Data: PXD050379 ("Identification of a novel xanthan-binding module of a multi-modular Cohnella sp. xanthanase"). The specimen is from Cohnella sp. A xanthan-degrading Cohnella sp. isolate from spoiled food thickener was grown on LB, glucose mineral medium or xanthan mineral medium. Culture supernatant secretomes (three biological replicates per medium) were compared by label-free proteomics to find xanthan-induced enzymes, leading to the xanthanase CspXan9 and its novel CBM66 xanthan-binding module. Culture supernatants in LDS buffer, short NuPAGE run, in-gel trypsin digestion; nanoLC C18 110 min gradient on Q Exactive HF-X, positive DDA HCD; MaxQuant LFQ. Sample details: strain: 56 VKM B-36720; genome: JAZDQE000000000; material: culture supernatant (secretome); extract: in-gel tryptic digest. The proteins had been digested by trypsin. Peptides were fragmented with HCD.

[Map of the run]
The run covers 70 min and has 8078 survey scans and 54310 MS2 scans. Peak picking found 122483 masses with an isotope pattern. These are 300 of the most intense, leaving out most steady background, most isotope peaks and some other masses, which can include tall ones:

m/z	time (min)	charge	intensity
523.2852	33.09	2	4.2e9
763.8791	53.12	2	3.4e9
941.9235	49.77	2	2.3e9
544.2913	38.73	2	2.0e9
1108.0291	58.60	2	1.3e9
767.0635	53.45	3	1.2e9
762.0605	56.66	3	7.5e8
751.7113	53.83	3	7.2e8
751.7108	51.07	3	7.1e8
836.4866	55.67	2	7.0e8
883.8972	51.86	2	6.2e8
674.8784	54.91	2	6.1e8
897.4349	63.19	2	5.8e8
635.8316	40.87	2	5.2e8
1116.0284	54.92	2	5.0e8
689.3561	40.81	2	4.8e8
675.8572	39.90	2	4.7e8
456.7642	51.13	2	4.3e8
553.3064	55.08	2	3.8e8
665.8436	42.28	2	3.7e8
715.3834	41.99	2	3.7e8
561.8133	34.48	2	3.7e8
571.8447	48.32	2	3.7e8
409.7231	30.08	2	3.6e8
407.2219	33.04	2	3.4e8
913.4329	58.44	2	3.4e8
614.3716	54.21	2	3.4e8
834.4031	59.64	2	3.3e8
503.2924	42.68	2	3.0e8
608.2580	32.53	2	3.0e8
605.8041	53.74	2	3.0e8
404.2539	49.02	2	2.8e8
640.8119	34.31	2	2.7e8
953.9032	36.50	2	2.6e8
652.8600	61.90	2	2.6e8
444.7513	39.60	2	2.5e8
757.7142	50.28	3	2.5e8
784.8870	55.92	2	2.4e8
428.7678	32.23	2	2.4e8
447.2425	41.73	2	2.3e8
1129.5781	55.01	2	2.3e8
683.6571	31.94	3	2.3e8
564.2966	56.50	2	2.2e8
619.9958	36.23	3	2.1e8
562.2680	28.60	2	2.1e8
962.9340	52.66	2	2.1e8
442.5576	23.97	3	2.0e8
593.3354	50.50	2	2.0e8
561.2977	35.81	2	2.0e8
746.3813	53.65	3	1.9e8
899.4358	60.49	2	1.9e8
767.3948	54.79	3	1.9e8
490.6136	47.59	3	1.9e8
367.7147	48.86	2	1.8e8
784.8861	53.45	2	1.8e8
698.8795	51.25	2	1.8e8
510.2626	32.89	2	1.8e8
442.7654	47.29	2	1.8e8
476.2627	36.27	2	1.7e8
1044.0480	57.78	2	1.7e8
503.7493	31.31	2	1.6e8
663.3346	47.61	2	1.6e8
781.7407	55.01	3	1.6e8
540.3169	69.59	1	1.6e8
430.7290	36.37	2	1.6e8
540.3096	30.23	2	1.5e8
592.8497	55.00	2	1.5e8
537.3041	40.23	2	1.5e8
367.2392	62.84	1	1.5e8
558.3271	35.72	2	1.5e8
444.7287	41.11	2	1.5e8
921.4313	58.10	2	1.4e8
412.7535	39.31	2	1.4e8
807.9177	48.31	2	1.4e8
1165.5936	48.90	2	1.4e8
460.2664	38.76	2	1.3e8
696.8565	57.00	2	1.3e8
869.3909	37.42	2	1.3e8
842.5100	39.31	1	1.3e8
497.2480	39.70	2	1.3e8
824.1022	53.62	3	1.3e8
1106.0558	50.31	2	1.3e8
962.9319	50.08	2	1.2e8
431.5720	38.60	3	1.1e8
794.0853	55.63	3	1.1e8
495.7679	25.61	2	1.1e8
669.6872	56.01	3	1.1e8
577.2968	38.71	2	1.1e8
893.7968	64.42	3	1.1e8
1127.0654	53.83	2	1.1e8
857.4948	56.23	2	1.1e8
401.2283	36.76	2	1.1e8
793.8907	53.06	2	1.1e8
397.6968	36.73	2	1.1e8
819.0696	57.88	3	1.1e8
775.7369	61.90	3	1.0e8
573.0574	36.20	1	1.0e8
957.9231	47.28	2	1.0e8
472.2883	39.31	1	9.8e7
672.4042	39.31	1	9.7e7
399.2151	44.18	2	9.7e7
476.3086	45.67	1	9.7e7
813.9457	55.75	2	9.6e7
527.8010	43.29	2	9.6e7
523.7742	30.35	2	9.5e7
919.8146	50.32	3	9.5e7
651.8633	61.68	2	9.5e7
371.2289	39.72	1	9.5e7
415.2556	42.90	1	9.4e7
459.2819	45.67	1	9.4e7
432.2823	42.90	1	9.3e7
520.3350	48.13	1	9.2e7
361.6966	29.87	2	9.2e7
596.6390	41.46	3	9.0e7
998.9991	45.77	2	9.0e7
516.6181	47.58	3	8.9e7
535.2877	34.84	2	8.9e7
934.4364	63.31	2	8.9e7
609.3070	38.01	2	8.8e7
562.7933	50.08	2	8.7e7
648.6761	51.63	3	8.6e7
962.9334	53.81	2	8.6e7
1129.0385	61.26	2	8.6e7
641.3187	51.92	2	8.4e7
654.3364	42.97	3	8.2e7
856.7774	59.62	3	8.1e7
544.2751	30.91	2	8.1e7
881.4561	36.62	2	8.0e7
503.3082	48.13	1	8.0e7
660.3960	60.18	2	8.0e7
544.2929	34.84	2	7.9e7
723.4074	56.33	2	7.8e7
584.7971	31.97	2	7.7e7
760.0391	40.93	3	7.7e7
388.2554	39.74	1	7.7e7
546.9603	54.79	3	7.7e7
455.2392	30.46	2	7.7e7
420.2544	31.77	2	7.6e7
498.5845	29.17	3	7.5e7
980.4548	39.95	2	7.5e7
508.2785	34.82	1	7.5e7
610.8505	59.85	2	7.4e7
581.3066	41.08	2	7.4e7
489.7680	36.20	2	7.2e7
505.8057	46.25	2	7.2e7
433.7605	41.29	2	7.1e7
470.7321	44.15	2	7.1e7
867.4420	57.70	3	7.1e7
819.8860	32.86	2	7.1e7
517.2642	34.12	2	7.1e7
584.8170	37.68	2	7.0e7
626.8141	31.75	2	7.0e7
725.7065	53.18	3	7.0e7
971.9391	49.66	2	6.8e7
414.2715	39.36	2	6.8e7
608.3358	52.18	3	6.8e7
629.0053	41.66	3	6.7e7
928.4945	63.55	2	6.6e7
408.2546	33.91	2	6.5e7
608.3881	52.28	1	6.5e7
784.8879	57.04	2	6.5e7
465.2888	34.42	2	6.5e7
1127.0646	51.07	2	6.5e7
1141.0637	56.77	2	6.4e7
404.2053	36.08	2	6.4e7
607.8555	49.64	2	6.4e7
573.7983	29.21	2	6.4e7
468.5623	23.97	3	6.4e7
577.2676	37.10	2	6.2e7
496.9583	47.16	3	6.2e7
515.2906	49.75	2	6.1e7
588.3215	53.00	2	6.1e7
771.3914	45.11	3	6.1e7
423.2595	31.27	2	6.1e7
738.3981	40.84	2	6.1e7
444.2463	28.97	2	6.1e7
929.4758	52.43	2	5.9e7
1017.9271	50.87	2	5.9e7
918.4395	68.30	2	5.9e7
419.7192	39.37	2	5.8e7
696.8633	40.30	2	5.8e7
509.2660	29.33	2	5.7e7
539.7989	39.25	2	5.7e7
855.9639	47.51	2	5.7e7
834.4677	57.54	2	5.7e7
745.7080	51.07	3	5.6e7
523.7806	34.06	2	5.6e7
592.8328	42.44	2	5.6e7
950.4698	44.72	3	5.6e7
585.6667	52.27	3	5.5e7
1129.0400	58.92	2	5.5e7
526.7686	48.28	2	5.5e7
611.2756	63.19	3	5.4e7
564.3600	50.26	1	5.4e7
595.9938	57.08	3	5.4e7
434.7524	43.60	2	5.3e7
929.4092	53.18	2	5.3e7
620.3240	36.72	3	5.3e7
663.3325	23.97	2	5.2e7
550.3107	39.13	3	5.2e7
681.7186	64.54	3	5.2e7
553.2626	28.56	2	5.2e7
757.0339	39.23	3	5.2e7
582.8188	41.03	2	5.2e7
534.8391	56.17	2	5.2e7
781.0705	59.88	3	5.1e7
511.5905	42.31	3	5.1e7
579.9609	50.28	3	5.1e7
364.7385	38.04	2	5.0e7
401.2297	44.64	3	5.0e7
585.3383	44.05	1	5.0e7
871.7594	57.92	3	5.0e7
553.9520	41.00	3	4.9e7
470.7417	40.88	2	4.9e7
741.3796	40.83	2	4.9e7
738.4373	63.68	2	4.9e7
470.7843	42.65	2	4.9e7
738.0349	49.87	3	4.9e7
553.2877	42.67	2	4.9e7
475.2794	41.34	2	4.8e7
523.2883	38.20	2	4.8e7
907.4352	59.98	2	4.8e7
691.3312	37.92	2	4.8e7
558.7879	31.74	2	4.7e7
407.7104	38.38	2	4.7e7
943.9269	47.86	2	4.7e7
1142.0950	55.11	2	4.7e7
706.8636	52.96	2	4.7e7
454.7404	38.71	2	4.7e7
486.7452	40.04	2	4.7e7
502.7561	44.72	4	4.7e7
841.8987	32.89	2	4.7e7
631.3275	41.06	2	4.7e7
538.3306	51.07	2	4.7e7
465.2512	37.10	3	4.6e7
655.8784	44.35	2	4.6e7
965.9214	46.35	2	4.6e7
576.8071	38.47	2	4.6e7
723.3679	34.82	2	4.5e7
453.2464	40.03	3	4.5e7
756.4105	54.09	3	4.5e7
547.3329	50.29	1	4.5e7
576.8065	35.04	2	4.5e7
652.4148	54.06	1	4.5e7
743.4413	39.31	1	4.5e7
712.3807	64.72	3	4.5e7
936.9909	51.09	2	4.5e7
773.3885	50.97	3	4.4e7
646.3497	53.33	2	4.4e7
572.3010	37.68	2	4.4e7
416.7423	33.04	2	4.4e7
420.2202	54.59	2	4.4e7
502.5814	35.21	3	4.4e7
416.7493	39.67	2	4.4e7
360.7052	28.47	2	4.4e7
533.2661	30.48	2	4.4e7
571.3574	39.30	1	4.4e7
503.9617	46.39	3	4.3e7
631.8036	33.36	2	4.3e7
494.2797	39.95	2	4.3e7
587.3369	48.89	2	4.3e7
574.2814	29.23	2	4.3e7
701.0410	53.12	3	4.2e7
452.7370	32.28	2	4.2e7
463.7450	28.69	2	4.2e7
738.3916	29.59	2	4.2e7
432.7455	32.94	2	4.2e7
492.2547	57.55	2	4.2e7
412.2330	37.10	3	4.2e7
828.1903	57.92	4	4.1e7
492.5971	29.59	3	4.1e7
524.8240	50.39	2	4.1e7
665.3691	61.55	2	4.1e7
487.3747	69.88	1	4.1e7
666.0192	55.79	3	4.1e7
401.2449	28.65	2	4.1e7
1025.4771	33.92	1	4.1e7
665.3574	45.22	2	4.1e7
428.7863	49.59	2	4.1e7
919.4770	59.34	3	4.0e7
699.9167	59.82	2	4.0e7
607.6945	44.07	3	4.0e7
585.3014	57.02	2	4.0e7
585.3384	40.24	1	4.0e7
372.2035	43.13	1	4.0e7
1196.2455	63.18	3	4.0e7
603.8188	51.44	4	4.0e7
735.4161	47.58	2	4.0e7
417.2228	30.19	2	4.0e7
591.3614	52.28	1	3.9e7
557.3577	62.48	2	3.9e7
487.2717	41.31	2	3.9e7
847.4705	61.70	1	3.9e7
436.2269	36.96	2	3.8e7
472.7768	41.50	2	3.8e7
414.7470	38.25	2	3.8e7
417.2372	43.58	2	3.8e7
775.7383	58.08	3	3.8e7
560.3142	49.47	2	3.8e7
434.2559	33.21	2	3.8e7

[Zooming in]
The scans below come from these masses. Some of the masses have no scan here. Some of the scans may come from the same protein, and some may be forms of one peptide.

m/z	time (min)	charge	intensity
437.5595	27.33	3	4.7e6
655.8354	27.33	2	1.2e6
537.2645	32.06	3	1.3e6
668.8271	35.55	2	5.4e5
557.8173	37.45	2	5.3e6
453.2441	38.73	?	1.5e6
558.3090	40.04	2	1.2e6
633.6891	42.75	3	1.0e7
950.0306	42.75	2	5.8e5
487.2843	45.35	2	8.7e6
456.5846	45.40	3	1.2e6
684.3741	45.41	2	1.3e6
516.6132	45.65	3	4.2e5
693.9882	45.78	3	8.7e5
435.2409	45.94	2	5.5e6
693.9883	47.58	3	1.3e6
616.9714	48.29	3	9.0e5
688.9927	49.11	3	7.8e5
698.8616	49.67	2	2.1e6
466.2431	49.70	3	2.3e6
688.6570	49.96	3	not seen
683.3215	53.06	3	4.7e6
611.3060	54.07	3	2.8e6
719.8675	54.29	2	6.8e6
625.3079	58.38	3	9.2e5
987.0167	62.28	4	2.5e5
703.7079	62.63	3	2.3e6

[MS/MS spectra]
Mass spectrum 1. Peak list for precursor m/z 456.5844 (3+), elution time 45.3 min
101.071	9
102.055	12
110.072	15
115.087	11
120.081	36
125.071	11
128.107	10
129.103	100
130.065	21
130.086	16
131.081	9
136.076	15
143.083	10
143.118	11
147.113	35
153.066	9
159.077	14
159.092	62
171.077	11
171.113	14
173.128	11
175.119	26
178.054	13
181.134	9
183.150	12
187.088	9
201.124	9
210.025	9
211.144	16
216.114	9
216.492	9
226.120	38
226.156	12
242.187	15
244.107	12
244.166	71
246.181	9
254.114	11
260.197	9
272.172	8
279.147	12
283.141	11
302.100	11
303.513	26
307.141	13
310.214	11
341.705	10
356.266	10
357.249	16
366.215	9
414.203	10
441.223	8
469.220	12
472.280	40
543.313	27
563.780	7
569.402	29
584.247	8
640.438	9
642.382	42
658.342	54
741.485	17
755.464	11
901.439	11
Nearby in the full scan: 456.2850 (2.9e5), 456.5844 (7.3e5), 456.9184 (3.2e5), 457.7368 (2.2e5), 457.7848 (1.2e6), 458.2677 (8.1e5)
Fragment annotation: {"imm(Q)": 101.07, "y1-H2O": 129.10, "y1-NH3": 130.09, "y1": 147.11, "imm(W)": 159.09, "y2-H2O": 226.16, "b2": 242.19, "y2": 244.17, "PQG internal": 283.14, "DAD internal": 302.10, "y3": 357.25, "y7-NH3^2+": 414.20, "PQGW internal": 469.22, "y4": 472.28, "y5": 543.31, "y10^2+": 563.78, "PQGWD internal": 584.25, "y6": 658.34, "y8": 901.44}
Candidate: KLPQGWDADLPK [0.99]
Source protein: Transketolase (tkt, A0ABT6TK61, Cohnella hashimotonis)

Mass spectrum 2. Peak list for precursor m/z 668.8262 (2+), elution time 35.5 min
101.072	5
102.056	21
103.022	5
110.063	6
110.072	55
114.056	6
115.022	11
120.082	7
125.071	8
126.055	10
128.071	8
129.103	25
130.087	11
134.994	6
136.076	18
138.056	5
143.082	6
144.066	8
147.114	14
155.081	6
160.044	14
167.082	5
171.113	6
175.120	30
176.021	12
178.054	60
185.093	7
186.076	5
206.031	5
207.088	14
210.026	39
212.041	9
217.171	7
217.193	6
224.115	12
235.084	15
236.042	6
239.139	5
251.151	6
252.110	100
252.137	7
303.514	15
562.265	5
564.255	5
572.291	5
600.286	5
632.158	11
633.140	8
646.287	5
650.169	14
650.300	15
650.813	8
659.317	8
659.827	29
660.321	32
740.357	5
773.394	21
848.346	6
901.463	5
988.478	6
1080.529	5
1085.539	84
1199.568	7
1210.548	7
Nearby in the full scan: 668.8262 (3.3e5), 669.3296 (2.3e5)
Fragment annotation: {"imm(Q)": 101.07, "imm(H)": 110.07, "PS-H2O internal": 167.08, "y1": 175.12, "PS internal": 185.09, "a2": 224.12, "b2-NH3": 235.08, "b2": 252.11, "b5": 564.26, "y4-NH3": 572.29, "y10^2+": 600.29, "y5-NH3": 659.32, "parent-H2O^2+": 659.83, "parent-NH3^2+": 660.32, "y6": 773.39, "y7": 901.46, "y8": 988.48, "y9": 1085.54, "y10": 1199.57}
Candidate: HNPSQPSWIDR [0.99]
Source protein: Transketolase (tkt, A0ABT6TK61, Cohnella hashimotonis)

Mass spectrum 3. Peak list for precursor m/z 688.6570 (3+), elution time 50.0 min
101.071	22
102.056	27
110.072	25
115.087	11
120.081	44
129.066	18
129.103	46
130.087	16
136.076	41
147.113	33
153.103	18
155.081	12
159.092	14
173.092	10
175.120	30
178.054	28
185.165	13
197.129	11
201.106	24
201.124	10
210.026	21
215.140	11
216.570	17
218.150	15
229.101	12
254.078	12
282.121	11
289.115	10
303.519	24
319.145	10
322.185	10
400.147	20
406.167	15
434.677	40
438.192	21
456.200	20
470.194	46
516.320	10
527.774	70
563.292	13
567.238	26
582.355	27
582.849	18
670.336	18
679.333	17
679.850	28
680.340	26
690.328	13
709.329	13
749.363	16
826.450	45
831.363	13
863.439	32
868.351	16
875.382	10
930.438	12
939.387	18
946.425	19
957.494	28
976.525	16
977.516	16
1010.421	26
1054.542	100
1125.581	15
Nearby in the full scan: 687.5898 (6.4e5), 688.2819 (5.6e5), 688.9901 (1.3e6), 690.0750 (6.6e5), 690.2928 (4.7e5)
Fragment annotation: {"imm(Q)": 101.07, "imm(H)": 110.07, "imm(F)": 120.08, "GA internal": 129.07, "y1-H2O": 129.10, "y1-NH3": 130.09, "imm(Y)": 136.08, "y1": 147.11, "PG internal": 155.08, "MP-CO internal": 201.11, "y2-NH3": 201.12, "y2": 218.15, "MP internal": 229.10, "b3": 282.12, "b8^2+": 406.17, "b9^2+": 434.68, "b10^2+": 470.19, "y9^2+": 527.77, "y10^2+": 563.29, "b6": 567.24, "PMGYQL internal": 690.33, "y14^2+": 749.36, "y7": 826.45, "b9": 868.35, "b10-CH4SO": 875.38, "b10": 939.39, "b11-CH4SO": 946.43, "y8": 957.49, "b11": 1010.42, "y9": 1054.54, "y10": 1125.58}
Candidate: SGHPGMPM(ox)GAAPMGYQLFAK [0.99]
Source protein: Transketolase (tkt, A0ABT6TK61, Cohnella hashimotonis)

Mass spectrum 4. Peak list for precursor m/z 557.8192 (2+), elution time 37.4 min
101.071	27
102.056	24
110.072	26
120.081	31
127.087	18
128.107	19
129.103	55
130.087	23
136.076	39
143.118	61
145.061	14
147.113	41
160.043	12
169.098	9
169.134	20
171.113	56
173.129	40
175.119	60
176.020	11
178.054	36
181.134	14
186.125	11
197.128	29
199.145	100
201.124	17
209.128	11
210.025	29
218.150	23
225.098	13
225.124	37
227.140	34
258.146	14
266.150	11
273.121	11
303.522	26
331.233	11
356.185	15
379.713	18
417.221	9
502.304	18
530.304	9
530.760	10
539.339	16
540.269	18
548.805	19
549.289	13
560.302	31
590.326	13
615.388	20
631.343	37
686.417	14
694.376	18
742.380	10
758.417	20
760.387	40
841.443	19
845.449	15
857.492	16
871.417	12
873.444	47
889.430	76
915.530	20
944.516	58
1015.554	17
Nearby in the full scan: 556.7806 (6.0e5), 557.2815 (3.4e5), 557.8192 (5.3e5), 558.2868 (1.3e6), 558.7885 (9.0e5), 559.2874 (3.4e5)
Fragment annotation: {"y1-H2O": 129.10, "y1-NH3": 130.09, "a2": 143.12, "y1": 147.11, "b2": 171.11, "y2-NH3": 201.12, "y2": 218.15, "b3": 258.15, "y3": 331.23, "y5": 502.30, "parent-H2O^2+": 548.81, "y6": 615.39, "y7": 686.42, "y9": 857.49, "y10": 944.52, "y11": 1015.55}
Candidate: VASGNALNGLAK [0.80]; alternatively VASGNAINGLAK [0.20]
Source protein: Transketolase (tkt, A0ABT6TK61, Cohnella hashimotonis)

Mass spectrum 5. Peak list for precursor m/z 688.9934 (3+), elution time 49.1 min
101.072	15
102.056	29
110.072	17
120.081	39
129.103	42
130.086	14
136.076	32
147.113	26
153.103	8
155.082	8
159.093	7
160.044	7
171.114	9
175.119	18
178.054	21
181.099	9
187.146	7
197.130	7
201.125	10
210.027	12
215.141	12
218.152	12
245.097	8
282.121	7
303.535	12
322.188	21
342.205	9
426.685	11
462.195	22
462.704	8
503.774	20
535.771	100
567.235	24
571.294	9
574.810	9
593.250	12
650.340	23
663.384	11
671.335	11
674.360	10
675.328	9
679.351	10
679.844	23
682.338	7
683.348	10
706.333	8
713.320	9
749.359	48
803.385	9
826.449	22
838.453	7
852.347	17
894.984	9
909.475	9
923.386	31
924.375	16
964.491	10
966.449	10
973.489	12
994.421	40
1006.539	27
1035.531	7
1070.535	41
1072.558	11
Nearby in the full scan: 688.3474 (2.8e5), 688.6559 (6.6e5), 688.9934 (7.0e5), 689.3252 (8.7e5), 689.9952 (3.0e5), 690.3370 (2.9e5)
Fragment annotation: {"imm(Q)": 101.07, "imm(H)": 110.07, "imm(F)": 120.08, "y1-H2O": 129.10, "y1-NH3": 130.09, "imm(Y)": 136.08, "y1": 147.11, "PG internal": 155.08, "y2-NH3": 201.13, "y2": 218.15, "PM(ox) internal": 245.10, "b3": 282.12, "b9^2+": 426.69, "b10^2+": 462.20, "y9-CH4SO^2+": 503.77, "y9^2+": 535.77, "b6": 567.24, "y10^2+": 571.29, "y14^2+": 749.36, "y7": 826.45, "b9": 852.35, "b10": 923.39, "y8": 973.49, "b11": 994.42, "y9-CH4SO": 1006.54, "y9": 1070.54}
Candidate: SGHPGMPMGAAPM(ox)GYQLFAK picked at isotope +1 [0.90]
Source protein: Transketolase (tkt, A0ABT6TK61, Cohnella hashimotonis)

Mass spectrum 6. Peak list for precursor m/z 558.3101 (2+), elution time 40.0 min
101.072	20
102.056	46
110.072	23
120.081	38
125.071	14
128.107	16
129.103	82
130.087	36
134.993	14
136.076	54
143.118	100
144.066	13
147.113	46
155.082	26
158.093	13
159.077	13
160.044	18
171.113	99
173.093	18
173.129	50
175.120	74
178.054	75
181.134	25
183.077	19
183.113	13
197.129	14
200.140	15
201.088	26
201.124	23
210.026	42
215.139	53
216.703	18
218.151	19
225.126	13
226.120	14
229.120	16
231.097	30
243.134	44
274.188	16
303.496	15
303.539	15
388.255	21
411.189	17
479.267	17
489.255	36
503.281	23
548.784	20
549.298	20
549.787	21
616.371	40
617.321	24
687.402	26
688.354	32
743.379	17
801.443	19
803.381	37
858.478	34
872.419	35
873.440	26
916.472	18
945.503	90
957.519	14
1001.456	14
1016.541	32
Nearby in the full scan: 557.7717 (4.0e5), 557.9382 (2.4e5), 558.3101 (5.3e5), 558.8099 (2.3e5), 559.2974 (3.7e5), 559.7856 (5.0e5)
Fragment annotation: {"y1-H2O": 129.10, "y1-NH3": 130.09, "a2": 143.12, "y1": 147.11, "b2": 171.11, "y2-H2O": 200.14, "y2-NH3": 201.12, "y2": 218.15, "y4": 388.26, "y5": 503.28, "parent-H2O^2+": 549.30, "parent-NH3^2+": 549.79, "y6": 616.37, "y7": 687.40, "y8": 801.44, "y9": 858.48, "y10": 945.50, "y11": 1016.54}
Candidate: VASGNALN(deam)GLAK [0.80]; alternatively VASGNAIN(deam)GLAK [0.15]
Source protein: Transketolase (tkt, A0ABT6TK61, Cohnella hashimotonis)

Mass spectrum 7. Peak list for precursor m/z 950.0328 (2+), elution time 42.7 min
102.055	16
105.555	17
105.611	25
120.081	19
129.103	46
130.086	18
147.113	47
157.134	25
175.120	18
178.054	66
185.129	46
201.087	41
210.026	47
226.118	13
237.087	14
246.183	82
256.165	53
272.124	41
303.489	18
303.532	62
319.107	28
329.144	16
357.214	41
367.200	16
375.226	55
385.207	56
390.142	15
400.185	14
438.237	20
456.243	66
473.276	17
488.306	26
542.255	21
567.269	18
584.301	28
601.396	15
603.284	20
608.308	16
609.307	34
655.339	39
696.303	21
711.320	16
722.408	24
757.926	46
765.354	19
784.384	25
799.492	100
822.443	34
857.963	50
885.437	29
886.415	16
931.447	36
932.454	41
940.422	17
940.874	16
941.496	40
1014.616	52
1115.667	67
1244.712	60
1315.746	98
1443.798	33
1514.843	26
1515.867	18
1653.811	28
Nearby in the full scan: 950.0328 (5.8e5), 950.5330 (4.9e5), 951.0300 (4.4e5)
Fragment annotation: {"imm(E)": 102.06, "y1-H2O": 129.10, "y1-NH3": 130.09, "y1": 147.11, "a2": 157.13, "b2": 185.13, "AE internal": 201.09, "y2": 246.18, "b3": 256.17, "AEA internal": 272.12, "EAQ internal": 329.14, "y3-H2O": 357.21, "b4-H2O": 367.20, "y3": 375.23, "b4": 385.21, "AEAQ internal": 400.19, "b5-H2O": 438.24, "b5": 456.24, "y4": 488.31, "b6-NH3": 567.27, "b6": 584.30, "y5": 601.40, "b7": 655.34, "y13^2+": 722.41, "y14^2+": 757.93, "b8": 784.38, "y7": 799.49, "y15^2+": 822.44, "y16^2+": 857.96, "b9": 885.44, "parent-NH3^2+": 941.50, "y9": 1014.62, "y10": 1115.67, "y11": 1244.71, "y12": 1315.75, "y13": 1443.80, "y14": 1514.84}
Candidate: AIAEAQAETSKPTLIEVK [0.99]
Source protein: Transketolase (tkt, A0ABT6TK61, Cohnella hashimotonis)

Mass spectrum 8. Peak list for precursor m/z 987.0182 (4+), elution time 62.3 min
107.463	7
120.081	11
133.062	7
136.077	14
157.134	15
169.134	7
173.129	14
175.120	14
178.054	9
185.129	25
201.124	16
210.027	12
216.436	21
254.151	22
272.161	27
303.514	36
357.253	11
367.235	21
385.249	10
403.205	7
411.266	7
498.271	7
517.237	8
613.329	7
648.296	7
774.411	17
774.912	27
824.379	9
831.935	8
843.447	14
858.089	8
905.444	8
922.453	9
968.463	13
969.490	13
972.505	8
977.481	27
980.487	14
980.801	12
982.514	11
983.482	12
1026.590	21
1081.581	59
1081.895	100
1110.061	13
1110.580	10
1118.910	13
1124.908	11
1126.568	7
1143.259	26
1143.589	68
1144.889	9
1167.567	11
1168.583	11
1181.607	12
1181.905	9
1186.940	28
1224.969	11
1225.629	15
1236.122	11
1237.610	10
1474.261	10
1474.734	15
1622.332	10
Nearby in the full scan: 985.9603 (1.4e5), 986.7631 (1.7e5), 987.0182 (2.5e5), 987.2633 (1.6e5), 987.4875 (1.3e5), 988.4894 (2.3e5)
Fragment annotation: {"imm(Y)": 136.08, "a2": 157.13, "y1": 175.12, "b2": 185.13, "b3-H2O": 254.15, "b3": 272.16, "a4": 357.25, "b4-H2O": 367.24, "b4": 385.25, "ASIM internal": 403.21, "b5-H2O": 498.27, "y14^2+": 774.41, "y14^2+ iso1": 774.91, "y15^2+": 831.94, "y24^3+": 858.09, "y9": 1026.59, "y30^3+": 1081.58, "y21^2+": 1110.06, "y32^3+": 1143.26, "y32^3+ iso1": 1143.59, "y22^2+": 1167.57, "y33^3+": 1186.94, "y23^2+": 1236.12, "y27^2+": 1474.26}
Candidate: LASIMGQPVVYVLTHDSIAVGEDGPTHEPIEQLASIR picked at isotope +2 [0.85]
Source protein: Transketolase (tkt, A0ABT6TK61, Cohnella hashimotonis)

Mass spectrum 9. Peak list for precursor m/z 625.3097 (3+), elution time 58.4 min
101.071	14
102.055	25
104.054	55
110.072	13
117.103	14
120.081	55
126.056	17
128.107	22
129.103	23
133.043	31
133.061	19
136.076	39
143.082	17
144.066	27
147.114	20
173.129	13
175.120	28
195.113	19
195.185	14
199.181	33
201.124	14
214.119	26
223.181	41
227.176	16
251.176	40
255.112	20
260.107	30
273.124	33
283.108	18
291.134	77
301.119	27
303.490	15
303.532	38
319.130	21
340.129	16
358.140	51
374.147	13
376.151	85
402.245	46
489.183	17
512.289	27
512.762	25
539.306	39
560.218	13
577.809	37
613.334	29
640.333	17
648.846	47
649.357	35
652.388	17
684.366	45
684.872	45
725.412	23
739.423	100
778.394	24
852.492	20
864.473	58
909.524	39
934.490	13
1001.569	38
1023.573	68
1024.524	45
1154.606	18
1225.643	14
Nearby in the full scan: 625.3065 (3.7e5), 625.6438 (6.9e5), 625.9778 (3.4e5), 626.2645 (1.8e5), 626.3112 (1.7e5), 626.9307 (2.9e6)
Fragment annotation: {"imm(E)": 102.06, "imm(M)": 104.05, "imm(H)": 110.07, "imm(F)": 120.08, "AA internal": 143.08, "a1": 144.07, "IS-CO internal": 173.13, "y1": 175.12, "IS internal": 201.12, "AAA internal": 214.12, "GMA internal": 260.11, "a2": 291.13, "b2-H2O": 301.12, "b2": 319.13, "b3-H2O": 358.14, "AMNG internal": 374.15, "b3": 376.15, "y4": 402.25, "b4-H2O": 489.18, "y10^2+": 512.29, "y5": 539.31, "b5-H2O": 560.22, "y11^2+": 577.81, "y12^2+": 613.33, "y13-NH3^2+": 640.33, "y13^2+": 648.85, "y6": 652.39, "y14^2+": 684.37, "y14^2+ iso1": 684.87, "y7": 739.42, "y16^2+": 778.39, "y8": 852.49, "y9": 909.52, "y10": 1023.57, "y11": 1154.61, "y12": 1225.64}
Candidate: (ac)-EFGMAAAMNGISLHGGLR [0.45]
Source protein: Transketolase (tkt, A0ABT6TK61, Cohnella hashimotonis), if the peptide is right

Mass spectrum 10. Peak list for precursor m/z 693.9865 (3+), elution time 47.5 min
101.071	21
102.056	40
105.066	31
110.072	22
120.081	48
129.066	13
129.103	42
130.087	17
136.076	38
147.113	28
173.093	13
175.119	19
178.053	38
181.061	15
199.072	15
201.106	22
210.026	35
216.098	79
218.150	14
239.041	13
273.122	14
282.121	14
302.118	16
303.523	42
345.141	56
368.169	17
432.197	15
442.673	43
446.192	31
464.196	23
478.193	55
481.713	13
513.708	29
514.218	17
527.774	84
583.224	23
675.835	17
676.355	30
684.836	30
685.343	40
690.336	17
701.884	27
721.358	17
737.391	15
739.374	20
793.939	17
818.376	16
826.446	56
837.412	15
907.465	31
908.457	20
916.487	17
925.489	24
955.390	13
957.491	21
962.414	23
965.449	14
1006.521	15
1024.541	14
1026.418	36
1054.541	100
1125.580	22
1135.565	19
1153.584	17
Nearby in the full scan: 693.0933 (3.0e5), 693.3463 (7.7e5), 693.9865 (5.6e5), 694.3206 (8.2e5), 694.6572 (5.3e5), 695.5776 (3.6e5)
Relative to scan 3, this peptide measures about 15.99 Da heavier. Shared peaks include that scan's b3, y1, y2, y7, y8, y9, y9^2+ and y10. Moved by the same mass, divided by the ion's charge: scan 3's b6 to 583.22, b9^2+ to 442.67, b10^2+ to 478.19, b11 to 1026.42.
Fragment annotation: {"imm(Q)": 101.07, "imm(H)": 110.07, "imm(F)": 120.08, "y1-H2O": 129.10, "y1-NH3": 130.09, "imm(Y)": 136.08, "y1": 147.11, "y2": 218.15, "b3": 282.12, "PGM(ox) internal": 302.12, "b9^2+": 442.67, "b10^2+": 478.19, "b11^2+": 513.71, "y9^2+": 527.77, "b6": 583.22, "y7": 826.45, "y8": 957.49, "b11-CH4SO": 962.41, "b11": 1026.42, "y9": 1054.54, "y10": 1125.58}
Candidate: SGHPGM(ox)PM(ox)GAAPMGYQLFAK [0.90]
Source protein: Transketolase (tkt, A0ABT6TK61, Cohnella hashimotonis)

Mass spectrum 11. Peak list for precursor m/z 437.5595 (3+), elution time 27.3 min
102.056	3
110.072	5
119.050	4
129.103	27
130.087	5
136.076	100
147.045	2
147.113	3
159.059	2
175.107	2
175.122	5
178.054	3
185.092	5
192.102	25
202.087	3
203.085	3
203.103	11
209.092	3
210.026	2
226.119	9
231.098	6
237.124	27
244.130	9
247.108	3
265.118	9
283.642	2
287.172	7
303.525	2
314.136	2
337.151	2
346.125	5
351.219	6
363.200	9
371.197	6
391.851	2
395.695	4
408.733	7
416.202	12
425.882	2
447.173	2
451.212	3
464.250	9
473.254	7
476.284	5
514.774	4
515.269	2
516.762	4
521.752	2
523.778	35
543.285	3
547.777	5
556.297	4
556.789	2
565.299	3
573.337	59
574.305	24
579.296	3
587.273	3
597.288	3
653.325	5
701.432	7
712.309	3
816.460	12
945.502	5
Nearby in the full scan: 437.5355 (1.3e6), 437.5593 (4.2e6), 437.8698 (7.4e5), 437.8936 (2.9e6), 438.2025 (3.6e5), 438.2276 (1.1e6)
Fragment annotation: {"imm(E)": 102.06, "imm(Y)": 136.08, "TT-CO internal": 175.11, "y1": 175.12, "TT-H2O internal": 185.09, "TT internal": 203.10, "TE internal": 231.10, "a2": 237.12, "DK internal": 244.13, "b2-H2O": 247.11, "b2": 265.12, "y5^2+": 287.17, "TED internal": 346.13, "y6^2+": 351.22, "y3": 363.20, "y7^2+": 408.73, "TTED internal": 447.17, "y8-H2O^2+": 464.25, "y8^2+": 473.25, "y4": 476.28, "y9-H2O^2+": 514.77, "y9-NH3^2+": 515.27, "y9^2+": 523.78, "y10-H2O^2+": 565.30, "y5": 573.34, "y10^2+": 574.31, "y6": 701.43, "y7": 816.46, "y8": 945.50}
Candidate: YTTEDKPLSTR [0.99]
Source protein: Transketolase (tkt, A0ABT6TK61, Cohnella hashimotonis)

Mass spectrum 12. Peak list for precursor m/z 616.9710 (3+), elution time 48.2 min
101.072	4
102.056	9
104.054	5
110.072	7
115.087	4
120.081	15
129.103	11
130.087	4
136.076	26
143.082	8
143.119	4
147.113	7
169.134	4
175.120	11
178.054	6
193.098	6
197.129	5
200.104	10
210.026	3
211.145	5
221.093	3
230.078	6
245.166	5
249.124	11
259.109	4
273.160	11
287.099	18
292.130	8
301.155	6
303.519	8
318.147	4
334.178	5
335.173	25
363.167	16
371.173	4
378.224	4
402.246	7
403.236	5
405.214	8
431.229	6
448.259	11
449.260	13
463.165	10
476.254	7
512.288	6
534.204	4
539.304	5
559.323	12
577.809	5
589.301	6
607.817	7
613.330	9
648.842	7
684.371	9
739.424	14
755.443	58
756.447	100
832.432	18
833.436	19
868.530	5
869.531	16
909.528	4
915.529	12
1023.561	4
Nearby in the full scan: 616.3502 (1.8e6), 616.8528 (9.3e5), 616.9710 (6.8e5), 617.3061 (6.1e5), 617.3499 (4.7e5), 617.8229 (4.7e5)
Fragment annotation: {"a1": 102.06, "imm(M)": 104.05, "imm(H)": 110.07, "imm(F)": 120.08, "y1": 175.12, "a2": 249.12, "b2-H2O": 259.11, "y4": 402.25, "b4-H2O": 463.17, "y10^2+": 512.29, "b5-H2O": 534.20, "y5": 539.30, "y11^2+": 577.81, "y12^2+": 613.33, "y13^2+": 648.84, "y14^2+": 684.37, "y7": 739.42, "y9": 909.53, "y10": 1023.56}
Candidate: EFGM(ox)AAAMNGISLHGGLR picked at isotope +1 [0.99]
Source protein: Transketolase (tkt, A0ABT6TK61, Cohnella hashimotonis)

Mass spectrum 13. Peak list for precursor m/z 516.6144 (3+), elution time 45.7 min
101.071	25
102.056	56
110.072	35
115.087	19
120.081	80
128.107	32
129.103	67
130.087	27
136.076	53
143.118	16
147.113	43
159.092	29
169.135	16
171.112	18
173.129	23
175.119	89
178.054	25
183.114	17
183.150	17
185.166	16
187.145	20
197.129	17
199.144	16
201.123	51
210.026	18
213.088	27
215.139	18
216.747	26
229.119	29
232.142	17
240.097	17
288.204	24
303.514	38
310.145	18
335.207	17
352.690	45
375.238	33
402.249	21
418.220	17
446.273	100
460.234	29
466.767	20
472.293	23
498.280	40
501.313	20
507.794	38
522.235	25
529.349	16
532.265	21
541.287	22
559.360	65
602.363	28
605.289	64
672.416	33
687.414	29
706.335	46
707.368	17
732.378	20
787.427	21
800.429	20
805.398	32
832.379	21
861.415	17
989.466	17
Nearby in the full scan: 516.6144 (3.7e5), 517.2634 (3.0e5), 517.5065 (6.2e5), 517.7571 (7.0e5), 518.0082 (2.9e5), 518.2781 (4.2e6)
Fragment annotation: {"imm(Q)": 101.07, "imm(E)": 102.06, "imm(H)": 110.07, "y1": 175.12, "y2": 288.20, "b6^2+": 310.15, "y6-H2O^2+": 335.21, "y3": 375.24, "y4": 446.27, "b5": 522.24, "y5": 559.36, "y6": 687.41, "b7": 732.38, "b8": 861.42, "b9": 989.47}
Candidate: GPTHEPIEQLASIR [0.99]
Source protein: Transketolase (tkt, A0ABT6TK61, Cohnella hashimotonis)

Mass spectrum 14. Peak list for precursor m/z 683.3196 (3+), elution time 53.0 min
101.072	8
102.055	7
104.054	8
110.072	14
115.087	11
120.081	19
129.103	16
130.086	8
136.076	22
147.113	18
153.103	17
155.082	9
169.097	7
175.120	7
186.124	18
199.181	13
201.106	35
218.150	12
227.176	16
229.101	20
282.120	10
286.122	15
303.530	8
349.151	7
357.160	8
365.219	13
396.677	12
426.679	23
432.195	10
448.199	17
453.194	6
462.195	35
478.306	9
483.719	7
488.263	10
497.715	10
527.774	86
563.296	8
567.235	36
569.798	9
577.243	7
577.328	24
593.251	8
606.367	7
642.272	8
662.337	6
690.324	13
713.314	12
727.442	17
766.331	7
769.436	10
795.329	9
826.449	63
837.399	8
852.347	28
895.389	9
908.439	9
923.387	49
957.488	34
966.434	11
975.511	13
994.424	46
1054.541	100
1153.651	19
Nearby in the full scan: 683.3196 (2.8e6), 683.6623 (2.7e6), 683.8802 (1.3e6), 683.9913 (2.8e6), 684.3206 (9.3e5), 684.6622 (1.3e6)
Compared with scan 3, this peptide measures about 16.01 Da lighter. Shared peaks include scan 3's b6, y1, y2, y7, y8, y9, y9^2+ and y10^2+. Shifted by that mass, divided by the ion's charge: that scan's b9 to 852.35, b9^2+ to 426.68, b10 to 923.39, b10^2+ to 462.20, b11 to 994.42.
Fragment annotation: {"imm(Q)": 101.07, "imm(M)": 104.05, "imm(H)": 110.07, "imm(F)": 120.08, "y1-H2O": 129.10, "y1-NH3": 130.09, "imm(Y)": 136.08, "y1": 147.11, "PG internal": 155.08, "AP internal": 169.10, "MP-CO internal": 201.11, "y2": 218.15, "MP internal": 229.10, "b3": 282.12, "PGM internal": 286.12, "GYQ internal": 349.15, "PMGA internal": 357.16, "y3": 365.22, "b9^2+": 426.68, "b10-H2O^2+": 453.19, "b10^2+": 462.20, "y4": 478.31, "b11^2+": 497.72, "y9^2+": 527.77, "y10^2+": 563.30, "b6": 567.24, "PMGYQ internal": 577.24, "y5": 606.37, "b8": 795.33, "y7": 826.45, "b9": 852.35, "a10": 895.39, "b10": 923.39, "y8": 957.49, "a11": 966.43, "b11": 994.42, "y9": 1054.54}
Candidate: SGHPGMPMGAAPMGYQLFAK [0.90]
Source protein: Transketolase (tkt, A0ABT6TK61, Cohnella hashimotonis)

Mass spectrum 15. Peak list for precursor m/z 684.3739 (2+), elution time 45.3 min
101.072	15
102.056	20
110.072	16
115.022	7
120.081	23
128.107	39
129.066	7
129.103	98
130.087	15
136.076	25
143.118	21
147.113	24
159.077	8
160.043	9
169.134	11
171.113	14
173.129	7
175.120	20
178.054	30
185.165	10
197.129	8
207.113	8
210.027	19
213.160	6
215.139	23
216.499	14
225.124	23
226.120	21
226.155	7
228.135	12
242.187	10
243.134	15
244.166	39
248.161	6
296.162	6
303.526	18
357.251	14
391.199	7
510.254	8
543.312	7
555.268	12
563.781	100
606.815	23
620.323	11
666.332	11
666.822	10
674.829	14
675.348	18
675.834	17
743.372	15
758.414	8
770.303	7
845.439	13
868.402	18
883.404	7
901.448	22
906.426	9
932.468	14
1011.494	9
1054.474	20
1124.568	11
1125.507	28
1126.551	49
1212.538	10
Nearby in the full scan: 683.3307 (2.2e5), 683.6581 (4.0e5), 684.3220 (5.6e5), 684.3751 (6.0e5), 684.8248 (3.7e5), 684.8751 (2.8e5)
The same neutral mass as scan 1, at another charge and at about the same time. Shared peaks include scan 1's b2, y1, y2, y3, y5, y8 and y10^2+.
Fragment annotation: {"imm(Q)": 101.07, "y1-H2O": 129.10, "y1-NH3": 130.09, "y1": 147.11, "y2-H2O": 226.16, "b2": 242.19, "y2": 244.17, "y3": 357.25, "y5": 543.31, "y10-NH3^2+": 555.27, "y10^2+": 563.78, "y11^2+": 620.32, "y8": 901.45, "b9": 1011.49, "b10": 1124.57, "y10": 1126.55}
Candidate: KLPQGWDADLPK [0.99]
Source protein: Transketolase (tkt, A0ABT6TK61, Cohnella hashimotonis)

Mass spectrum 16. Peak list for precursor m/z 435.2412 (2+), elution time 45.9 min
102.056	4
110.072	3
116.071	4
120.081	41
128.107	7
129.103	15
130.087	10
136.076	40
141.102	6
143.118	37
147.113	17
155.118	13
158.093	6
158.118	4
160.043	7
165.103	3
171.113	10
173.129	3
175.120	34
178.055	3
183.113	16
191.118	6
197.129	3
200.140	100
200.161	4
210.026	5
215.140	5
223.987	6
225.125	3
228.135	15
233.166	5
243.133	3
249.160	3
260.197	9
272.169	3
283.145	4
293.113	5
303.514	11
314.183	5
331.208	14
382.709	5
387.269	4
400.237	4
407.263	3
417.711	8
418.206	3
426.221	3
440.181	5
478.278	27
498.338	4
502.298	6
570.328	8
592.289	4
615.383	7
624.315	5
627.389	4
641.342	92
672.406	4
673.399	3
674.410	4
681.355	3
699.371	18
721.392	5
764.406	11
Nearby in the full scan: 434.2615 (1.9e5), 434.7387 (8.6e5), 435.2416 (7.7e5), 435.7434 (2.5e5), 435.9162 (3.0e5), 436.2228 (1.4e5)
Fragment annotation: {"imm(F)": 120.08, "imm(Y)": 136.08, "y1-NH3": 158.09, "y1": 175.12, "a2": 200.14, "b2": 228.14, "y3-NH3": 314.18, "y3": 331.21, "parent-NH3^2+": 426.22, "y4": 478.28, "y5-NH3": 624.32, "y5": 641.34}
Candidate: NIYFGVR picked at isotope +1 [0.90]
Source protein: Transketolase (tkt, A0ABT6TK61, Cohnella hashimotonis)

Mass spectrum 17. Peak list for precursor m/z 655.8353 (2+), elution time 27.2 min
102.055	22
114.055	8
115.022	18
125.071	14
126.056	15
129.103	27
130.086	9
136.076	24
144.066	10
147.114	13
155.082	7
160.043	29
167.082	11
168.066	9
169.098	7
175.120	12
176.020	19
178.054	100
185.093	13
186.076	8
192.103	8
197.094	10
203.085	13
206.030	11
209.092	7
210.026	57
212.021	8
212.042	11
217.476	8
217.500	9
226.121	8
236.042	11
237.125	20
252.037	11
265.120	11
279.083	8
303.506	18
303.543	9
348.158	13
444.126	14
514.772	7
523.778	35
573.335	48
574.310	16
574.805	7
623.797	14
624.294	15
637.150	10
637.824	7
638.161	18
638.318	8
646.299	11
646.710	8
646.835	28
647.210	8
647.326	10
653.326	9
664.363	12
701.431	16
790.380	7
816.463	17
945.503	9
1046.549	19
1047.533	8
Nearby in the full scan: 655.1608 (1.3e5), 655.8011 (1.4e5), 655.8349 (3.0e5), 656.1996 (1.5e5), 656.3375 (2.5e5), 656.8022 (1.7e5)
The same neutral mass as scan 11, at another charge and at about the same time. The peaks in common include that scan's b2, y1, y5, y6, y7, y8, y9^2+ and y10^2+.
Fragment annotation: {"imm(E)": 102.06, "imm(Y)": 136.08, "y1": 175.12, "a2": 237.13, "b2": 265.12, "b3-H2O": 348.16, "y9-H2O^2+": 514.77, "y9^2+": 523.78, "y5": 573.34, "y10^2+": 574.31, "parent-H2O^2+": 646.84, "parent-NH3^2+": 647.33, "y6": 701.43, "y7": 816.46, "y8": 945.50, "y9": 1046.55}
Candidate: YTTEDKPLSTR [0.99]
Source protein: Transketolase (tkt, A0ABT6TK61, Cohnella hashimotonis)

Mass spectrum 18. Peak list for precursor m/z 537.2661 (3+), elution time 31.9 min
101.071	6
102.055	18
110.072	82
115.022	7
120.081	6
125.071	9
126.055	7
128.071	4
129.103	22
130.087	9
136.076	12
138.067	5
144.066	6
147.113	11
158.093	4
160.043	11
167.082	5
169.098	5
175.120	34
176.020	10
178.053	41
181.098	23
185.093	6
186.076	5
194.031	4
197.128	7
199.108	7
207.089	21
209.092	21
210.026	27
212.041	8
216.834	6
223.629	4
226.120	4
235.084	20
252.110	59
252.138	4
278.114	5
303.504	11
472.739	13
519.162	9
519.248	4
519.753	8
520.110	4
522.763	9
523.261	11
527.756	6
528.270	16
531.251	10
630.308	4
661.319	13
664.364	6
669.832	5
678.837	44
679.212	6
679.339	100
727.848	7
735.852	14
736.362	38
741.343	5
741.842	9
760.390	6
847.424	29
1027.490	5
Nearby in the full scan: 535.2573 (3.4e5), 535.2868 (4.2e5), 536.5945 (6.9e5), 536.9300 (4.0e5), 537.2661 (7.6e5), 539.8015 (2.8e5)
Fragment annotation: {"imm(Q)": 101.07, "imm(H)": 110.07, "y1-NH3": 158.09, "y1": 175.12, "y3^2+": 223.63, "b2-NH3": 235.08, "b2": 252.11, "y8^2+": 522.76, "y8^2+ iso1": 523.26, "y10^2+": 630.31, "y11-H2O^2+": 669.83, "y11^2+": 678.84, "y11^2+ iso1": 679.34, "y12^2+": 735.85, "y8-NH3": 1027.49}
Candidate: HNPSQPSWIDRDR picked at isotope +2 [0.99]
Source protein: Transketolase (tkt, A0ABT6TK61, Cohnella hashimotonis)

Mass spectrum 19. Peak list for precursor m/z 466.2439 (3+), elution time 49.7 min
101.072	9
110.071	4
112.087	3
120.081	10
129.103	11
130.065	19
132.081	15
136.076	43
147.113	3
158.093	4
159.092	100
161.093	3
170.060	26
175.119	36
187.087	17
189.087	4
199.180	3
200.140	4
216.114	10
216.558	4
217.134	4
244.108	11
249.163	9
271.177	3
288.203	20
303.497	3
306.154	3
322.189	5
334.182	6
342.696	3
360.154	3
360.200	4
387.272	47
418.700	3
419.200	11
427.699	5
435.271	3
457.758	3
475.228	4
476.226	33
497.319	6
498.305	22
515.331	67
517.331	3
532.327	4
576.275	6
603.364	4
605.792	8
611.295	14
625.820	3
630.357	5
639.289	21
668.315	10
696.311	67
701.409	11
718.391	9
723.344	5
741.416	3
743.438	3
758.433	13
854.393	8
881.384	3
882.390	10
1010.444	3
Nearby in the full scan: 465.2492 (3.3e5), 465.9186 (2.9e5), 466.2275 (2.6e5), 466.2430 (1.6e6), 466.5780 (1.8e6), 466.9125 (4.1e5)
Fragment annotation: {"imm(Q)": 101.07, "imm(R-NH3)": 112.09, "imm(F)": 120.08, "imm(Y)": 136.08, "y1-NH3": 158.09, "imm(W)": 159.09, "y1": 175.12, "GW-CO internal": 216.11, "GW internal": 244.11, "y2-NH3": 271.18, "y2": 288.20, "y5-NH3^2+": 342.70, "y3": 387.27, "b3": 419.20, "b4": 476.23, "y4-H2O": 497.32, "y4-NH3": 498.31, "y4": 515.33, "a5": 611.30, "b5": 639.29, "a6": 668.32, "b6": 696.31, "y5": 701.41, "y6": 758.43, "a7": 854.39, "b7": 882.39, "b8": 1010.44}
Candidate: RFDGYGWQVLR [0.99]
Source protein: Transketolase (tkt, A0ABT6TK61, Cohnella hashimotonis)

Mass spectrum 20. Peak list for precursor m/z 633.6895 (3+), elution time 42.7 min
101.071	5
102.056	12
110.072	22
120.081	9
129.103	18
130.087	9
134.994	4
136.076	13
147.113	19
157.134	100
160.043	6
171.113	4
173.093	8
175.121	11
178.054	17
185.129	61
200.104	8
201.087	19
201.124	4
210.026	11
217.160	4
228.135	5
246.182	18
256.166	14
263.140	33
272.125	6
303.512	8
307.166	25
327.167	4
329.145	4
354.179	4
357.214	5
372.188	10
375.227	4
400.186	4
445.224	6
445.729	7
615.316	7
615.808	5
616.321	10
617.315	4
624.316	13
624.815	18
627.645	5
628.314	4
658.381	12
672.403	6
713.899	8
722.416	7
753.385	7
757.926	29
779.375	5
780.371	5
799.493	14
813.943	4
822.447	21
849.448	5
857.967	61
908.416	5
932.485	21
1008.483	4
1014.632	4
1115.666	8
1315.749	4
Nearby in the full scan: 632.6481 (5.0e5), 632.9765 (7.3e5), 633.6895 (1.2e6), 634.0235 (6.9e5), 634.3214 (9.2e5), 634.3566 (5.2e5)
Same neutral mass as scan 7, at another charge and at about the same time. The peaks in common include that scan's y2, y3, y7, y10, y12, y14^2+, y15^2+ and y16^2+.
Fragment annotation: {"imm(Q)": 101.07, "imm(E)": 102.06, "y1-H2O": 129.10, "y1-NH3": 130.09, "y1": 147.11, "a2": 157.13, "AE-CO internal": 173.09, "b2": 185.13, "AQ internal": 200.10, "AE internal": 201.09, "y2": 246.18, "b3": 256.17, "AEA internal": 272.13, "EAQ internal": 329.15, "y3-H2O": 357.21, "y3": 375.23, "AEAQ internal": 400.19, "y12^2+": 658.38, "y13-NH3^2+": 713.90, "y14^2+": 757.93, "y7": 799.49, "y15-NH3^2+": 813.94, "y15^2+": 822.45, "y16-NH3^2+": 849.45, "y16^2+": 857.97, "y10": 1115.67, "y12": 1315.75}
Candidate: AIAEAQAETSKPTLIEVK [0.99]
Source protein: Transketolase (tkt, A0ABT6TK61, Cohnella hashimotonis)

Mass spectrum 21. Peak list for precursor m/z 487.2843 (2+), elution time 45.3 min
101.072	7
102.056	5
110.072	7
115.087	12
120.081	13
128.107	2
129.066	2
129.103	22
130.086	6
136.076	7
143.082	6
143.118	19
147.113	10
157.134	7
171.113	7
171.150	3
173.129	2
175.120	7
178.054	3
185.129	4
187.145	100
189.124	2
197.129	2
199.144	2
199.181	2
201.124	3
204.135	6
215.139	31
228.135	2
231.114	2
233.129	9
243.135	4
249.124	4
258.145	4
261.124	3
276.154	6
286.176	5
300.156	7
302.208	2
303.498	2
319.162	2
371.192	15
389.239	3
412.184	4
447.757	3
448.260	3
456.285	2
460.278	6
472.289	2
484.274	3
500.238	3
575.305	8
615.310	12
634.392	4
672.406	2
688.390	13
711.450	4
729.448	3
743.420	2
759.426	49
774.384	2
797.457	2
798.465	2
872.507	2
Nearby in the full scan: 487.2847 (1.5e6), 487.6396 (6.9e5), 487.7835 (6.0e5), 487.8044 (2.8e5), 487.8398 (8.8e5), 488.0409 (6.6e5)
Fragment annotation: {"imm(E)": 102.06, "y1-H2O": 129.10, "y1-NH3": 130.09, "y1": 147.11, "LA-CO internal": 157.13, "LA internal": 185.13, "a2": 187.15, "b2-H2O": 197.13, "b2": 215.14, "IE internal": 243.14, "y2-H2O": 258.15, "y2": 276.15, "b3": 286.18, "AID internal": 300.16, "AIDA internal": 371.19, "y3": 389.24, "y4": 460.28, "y5": 575.31, "y6": 688.39, "y7": 759.43, "y8": 872.51}
Candidate: TLAIDAIEK [0.99]
Source protein: Transketolase (tkt, A0ABT6TK61, Cohnella hashimotonis)

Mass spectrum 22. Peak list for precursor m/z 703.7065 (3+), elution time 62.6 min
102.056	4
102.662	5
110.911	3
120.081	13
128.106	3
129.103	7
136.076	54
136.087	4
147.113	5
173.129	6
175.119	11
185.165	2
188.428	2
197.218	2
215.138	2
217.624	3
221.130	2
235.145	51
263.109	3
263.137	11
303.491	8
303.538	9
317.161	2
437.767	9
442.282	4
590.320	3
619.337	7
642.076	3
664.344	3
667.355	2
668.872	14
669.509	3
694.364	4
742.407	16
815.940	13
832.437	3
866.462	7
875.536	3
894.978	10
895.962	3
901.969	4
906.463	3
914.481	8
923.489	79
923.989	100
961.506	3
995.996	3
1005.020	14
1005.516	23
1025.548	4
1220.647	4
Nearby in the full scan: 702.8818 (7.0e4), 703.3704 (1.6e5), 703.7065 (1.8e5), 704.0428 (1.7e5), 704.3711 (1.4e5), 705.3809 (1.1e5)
Fragment annotation: {"imm(F)": 120.08, "imm(Y)": 136.08, "y1": 175.12, "a2": 235.15, "b2": 263.14, "y7^2+": 437.77, "y4": 442.28, "y10^2+": 619.34, "y11^2+": 668.87, "y12^2+": 742.41, "y13^2+": 815.94, "y14^2+": 866.46, "y15^2+": 894.98, "y16-H2O^2+": 914.48, "y16^2+": 923.49, "y16^2+ iso1": 923.99, "y17^2+": 1005.02, "y17^2+ iso1": 1005.52, "y10-NH3": 1220.65}
Candidate: VYGGTFFVFTDYLRPAVR picked at isotope +1 [0.99]
Source protein: Transketolase (tkt, A0ABT6TK61, Cohnella hashimotonis)

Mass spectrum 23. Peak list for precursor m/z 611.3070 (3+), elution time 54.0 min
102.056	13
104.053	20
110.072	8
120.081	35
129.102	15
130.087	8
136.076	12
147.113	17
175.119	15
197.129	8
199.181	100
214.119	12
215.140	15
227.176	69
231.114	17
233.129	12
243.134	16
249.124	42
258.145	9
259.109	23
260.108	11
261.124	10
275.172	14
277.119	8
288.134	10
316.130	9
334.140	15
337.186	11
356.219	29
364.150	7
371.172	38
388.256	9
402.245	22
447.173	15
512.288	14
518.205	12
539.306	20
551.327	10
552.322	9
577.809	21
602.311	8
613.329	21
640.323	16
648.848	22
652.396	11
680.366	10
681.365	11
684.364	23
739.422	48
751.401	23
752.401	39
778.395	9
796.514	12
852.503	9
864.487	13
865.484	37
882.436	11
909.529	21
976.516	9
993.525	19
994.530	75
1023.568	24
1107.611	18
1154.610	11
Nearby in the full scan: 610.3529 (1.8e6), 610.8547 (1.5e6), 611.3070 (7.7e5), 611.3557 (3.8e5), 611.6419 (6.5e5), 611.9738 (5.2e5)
Fragment annotation: {"a1": 102.06, "imm(M)": 104.05, "imm(H)": 110.07, "imm(F)": 120.08, "y1": 175.12, "AAA internal": 214.12, "a2": 249.12, "GIS internal": 258.15, "b2-H2O": 259.11, "GMA internal": 260.11, "b2": 277.12, "b3-H2O": 316.13, "b3": 334.14, "y4": 402.25, "b4-H2O": 447.17, "y10^2+": 512.29, "b5-H2O": 518.21, "y5": 539.31, "y11^2+": 577.81, "y12^2+": 613.33, "y13^2+": 648.85, "y6": 652.40, "y14^2+": 684.36, "y7": 739.42, "y16^2+": 778.40, "y8": 852.50, "y9": 909.53, "y10": 1023.57, "y11": 1154.61}
Candidate: EFGMAAAMNGISLHGGLR [0.99]
Source protein: Transketolase (tkt, A0ABT6TK61, Cohnella hashimotonis)

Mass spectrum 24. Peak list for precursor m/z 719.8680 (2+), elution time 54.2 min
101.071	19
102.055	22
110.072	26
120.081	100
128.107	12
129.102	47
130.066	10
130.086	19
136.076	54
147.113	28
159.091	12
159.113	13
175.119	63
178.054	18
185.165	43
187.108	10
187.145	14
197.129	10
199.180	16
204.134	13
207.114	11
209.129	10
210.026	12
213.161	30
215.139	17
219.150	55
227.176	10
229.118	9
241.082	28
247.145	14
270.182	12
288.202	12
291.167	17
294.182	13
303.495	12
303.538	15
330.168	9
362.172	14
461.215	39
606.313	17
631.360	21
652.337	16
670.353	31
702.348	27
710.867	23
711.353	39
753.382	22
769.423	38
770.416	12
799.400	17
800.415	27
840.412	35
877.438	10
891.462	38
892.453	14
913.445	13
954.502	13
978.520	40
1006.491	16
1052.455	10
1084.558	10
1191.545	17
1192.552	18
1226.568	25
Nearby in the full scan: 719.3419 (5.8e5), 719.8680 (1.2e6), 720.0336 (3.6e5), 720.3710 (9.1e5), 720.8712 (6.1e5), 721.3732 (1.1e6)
Fragment annotation: {"imm(E)": 102.06, "imm(F)": 120.08, "imm(Y)": 136.08, "y1": 175.12, "a2": 185.17, "b2": 213.16, "b3": 270.18, "parent-H2O^2+": 710.87, "parent-NH3^2+": 711.35, "y7": 891.46, "y8": 1006.49, "y10": 1226.57}
Candidate: VLGYDPFLTEER [0.30]; alternatively (ac)-RFDGYGWQVLR [0.25]
Source protein: D-3-phosphoglycerate dehydrogenase (serA, A0ABT6TF53, Cohnella hashimotonis), if the peptide is right

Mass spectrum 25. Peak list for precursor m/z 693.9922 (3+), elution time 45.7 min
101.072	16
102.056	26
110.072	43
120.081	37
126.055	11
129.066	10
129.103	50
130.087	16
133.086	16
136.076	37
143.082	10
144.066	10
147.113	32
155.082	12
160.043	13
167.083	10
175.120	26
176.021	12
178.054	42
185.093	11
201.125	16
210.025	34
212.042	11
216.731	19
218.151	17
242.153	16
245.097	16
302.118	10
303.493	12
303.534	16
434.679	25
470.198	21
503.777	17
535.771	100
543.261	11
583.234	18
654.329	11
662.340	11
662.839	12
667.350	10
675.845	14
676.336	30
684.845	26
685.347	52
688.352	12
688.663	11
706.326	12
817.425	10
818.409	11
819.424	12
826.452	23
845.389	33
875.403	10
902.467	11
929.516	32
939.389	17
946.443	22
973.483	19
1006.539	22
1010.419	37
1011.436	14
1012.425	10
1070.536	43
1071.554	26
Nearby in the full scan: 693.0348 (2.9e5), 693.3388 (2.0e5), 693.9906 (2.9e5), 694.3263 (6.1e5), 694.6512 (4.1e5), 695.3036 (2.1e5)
The same precursor as scan 10, but 2 min earlier. A modification may sit on another residue here, which would move the fragments between the two sites. The peaks in common include that scan's b6, y1, y2 and y7.
Fragment annotation: {"imm(Q)": 101.07, "imm(H)": 110.07, "imm(F)": 120.08, "y1-H2O": 129.10, "y1-NH3": 130.09, "imm(Y)": 136.08, "y1": 147.11, "y2-NH3": 201.13, "y2": 218.15, "PGM(ox) internal": 302.12, "b9^2+": 434.68, "b10^2+": 470.20, "y9-CH4SO^2+": 503.78, "y9^2+": 535.77, "b6": 583.23, "PM(ox)GYQL internal": 706.33, "y7": 826.45, "b10": 939.39, "y8": 973.48, "y9-CH4SO": 1006.54, "b11": 1010.42, "y9": 1070.54}
Candidate: SGHPGM(ox)PMGAAPM(ox)GYQLFAK [0.85]
Source protein: Transketolase (tkt, A0ABT6TK61, Cohnella hashimotonis)

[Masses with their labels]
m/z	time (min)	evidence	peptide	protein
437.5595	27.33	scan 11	YTTEDKPLSTR	tkt
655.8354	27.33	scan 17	YTTEDKPLSTR	tkt
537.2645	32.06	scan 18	HNPSQPSWIDRDR picked at isotope +2	tkt
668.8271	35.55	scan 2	HNPSQPSWIDR	tkt
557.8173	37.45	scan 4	VASGNALNGLAK (I or L uncertain)	tkt
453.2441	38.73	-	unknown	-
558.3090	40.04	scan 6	VASGNALN(deam)GLAK (I or L uncertain)	tkt
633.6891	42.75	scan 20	AIAEAQAETSKPTLIEVK	tkt
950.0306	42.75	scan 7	AIAEAQAETSKPTLIEVK	tkt
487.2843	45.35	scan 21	TLAIDAIEK	tkt
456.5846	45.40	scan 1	KLPQGWDADLPK	tkt
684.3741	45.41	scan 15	KLPQGWDADLPK	tkt
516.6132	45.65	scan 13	GPTHEPIEQLASIR	tkt
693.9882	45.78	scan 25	SGHPGM(ox)PMGAAPM(ox)GYQLFAK	tkt
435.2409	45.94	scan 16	NIYFGVR picked at isotope +1	tkt
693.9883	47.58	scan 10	SGHPGM(ox)PM(ox)GAAPMGYQLFAK	tkt
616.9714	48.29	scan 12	EFGM(ox)AAAMNGISLHGGLR picked at isotope +1	tkt
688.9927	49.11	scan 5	SGHPGMPMGAAPM(ox)GYQLFAK picked at isotope +1	tkt
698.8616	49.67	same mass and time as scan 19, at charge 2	RFDGYGWQVLR	tkt
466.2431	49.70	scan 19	RFDGYGWQVLR	tkt
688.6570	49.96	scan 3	SGHPGMPM(ox)GAAPMGYQLFAK	tkt
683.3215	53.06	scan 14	SGHPGMPMGAAPMGYQLFAK	tkt
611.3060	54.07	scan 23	EFGMAAAMNGISLHGGLR	tkt
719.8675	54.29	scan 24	VLGYDPFLTEER (only a guess)	serA, if the peptide is right
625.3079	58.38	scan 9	(ac)-EFGMAAAMNGISLHGGLR (only a guess)	tkt, if the peptide is right
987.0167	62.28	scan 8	LASIMGQPVVYVLTHDSIAVGEDGPTHEPIEQLASIR picked at isotope +2	tkt
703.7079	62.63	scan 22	VYGGTFFVFTDYLRPAVR picked at isotope +1	tkt

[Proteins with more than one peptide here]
- Scans 1, 2, 3, 4, 5, 6, 7, 8, 10, 11, 12, 13, 14, 15, 16, 17, 18, 19, 20, 21, 22, 23 and 25: 14 peptides of Transketolase (tkt, A0ABT6TK61, Cohnella hashimotonis). These scans cover residues 18-26, 29-48, 52-64, 209-219, 232-249, 341-375 and 410-489 of its 670 residues. Scan 9 may belong here too.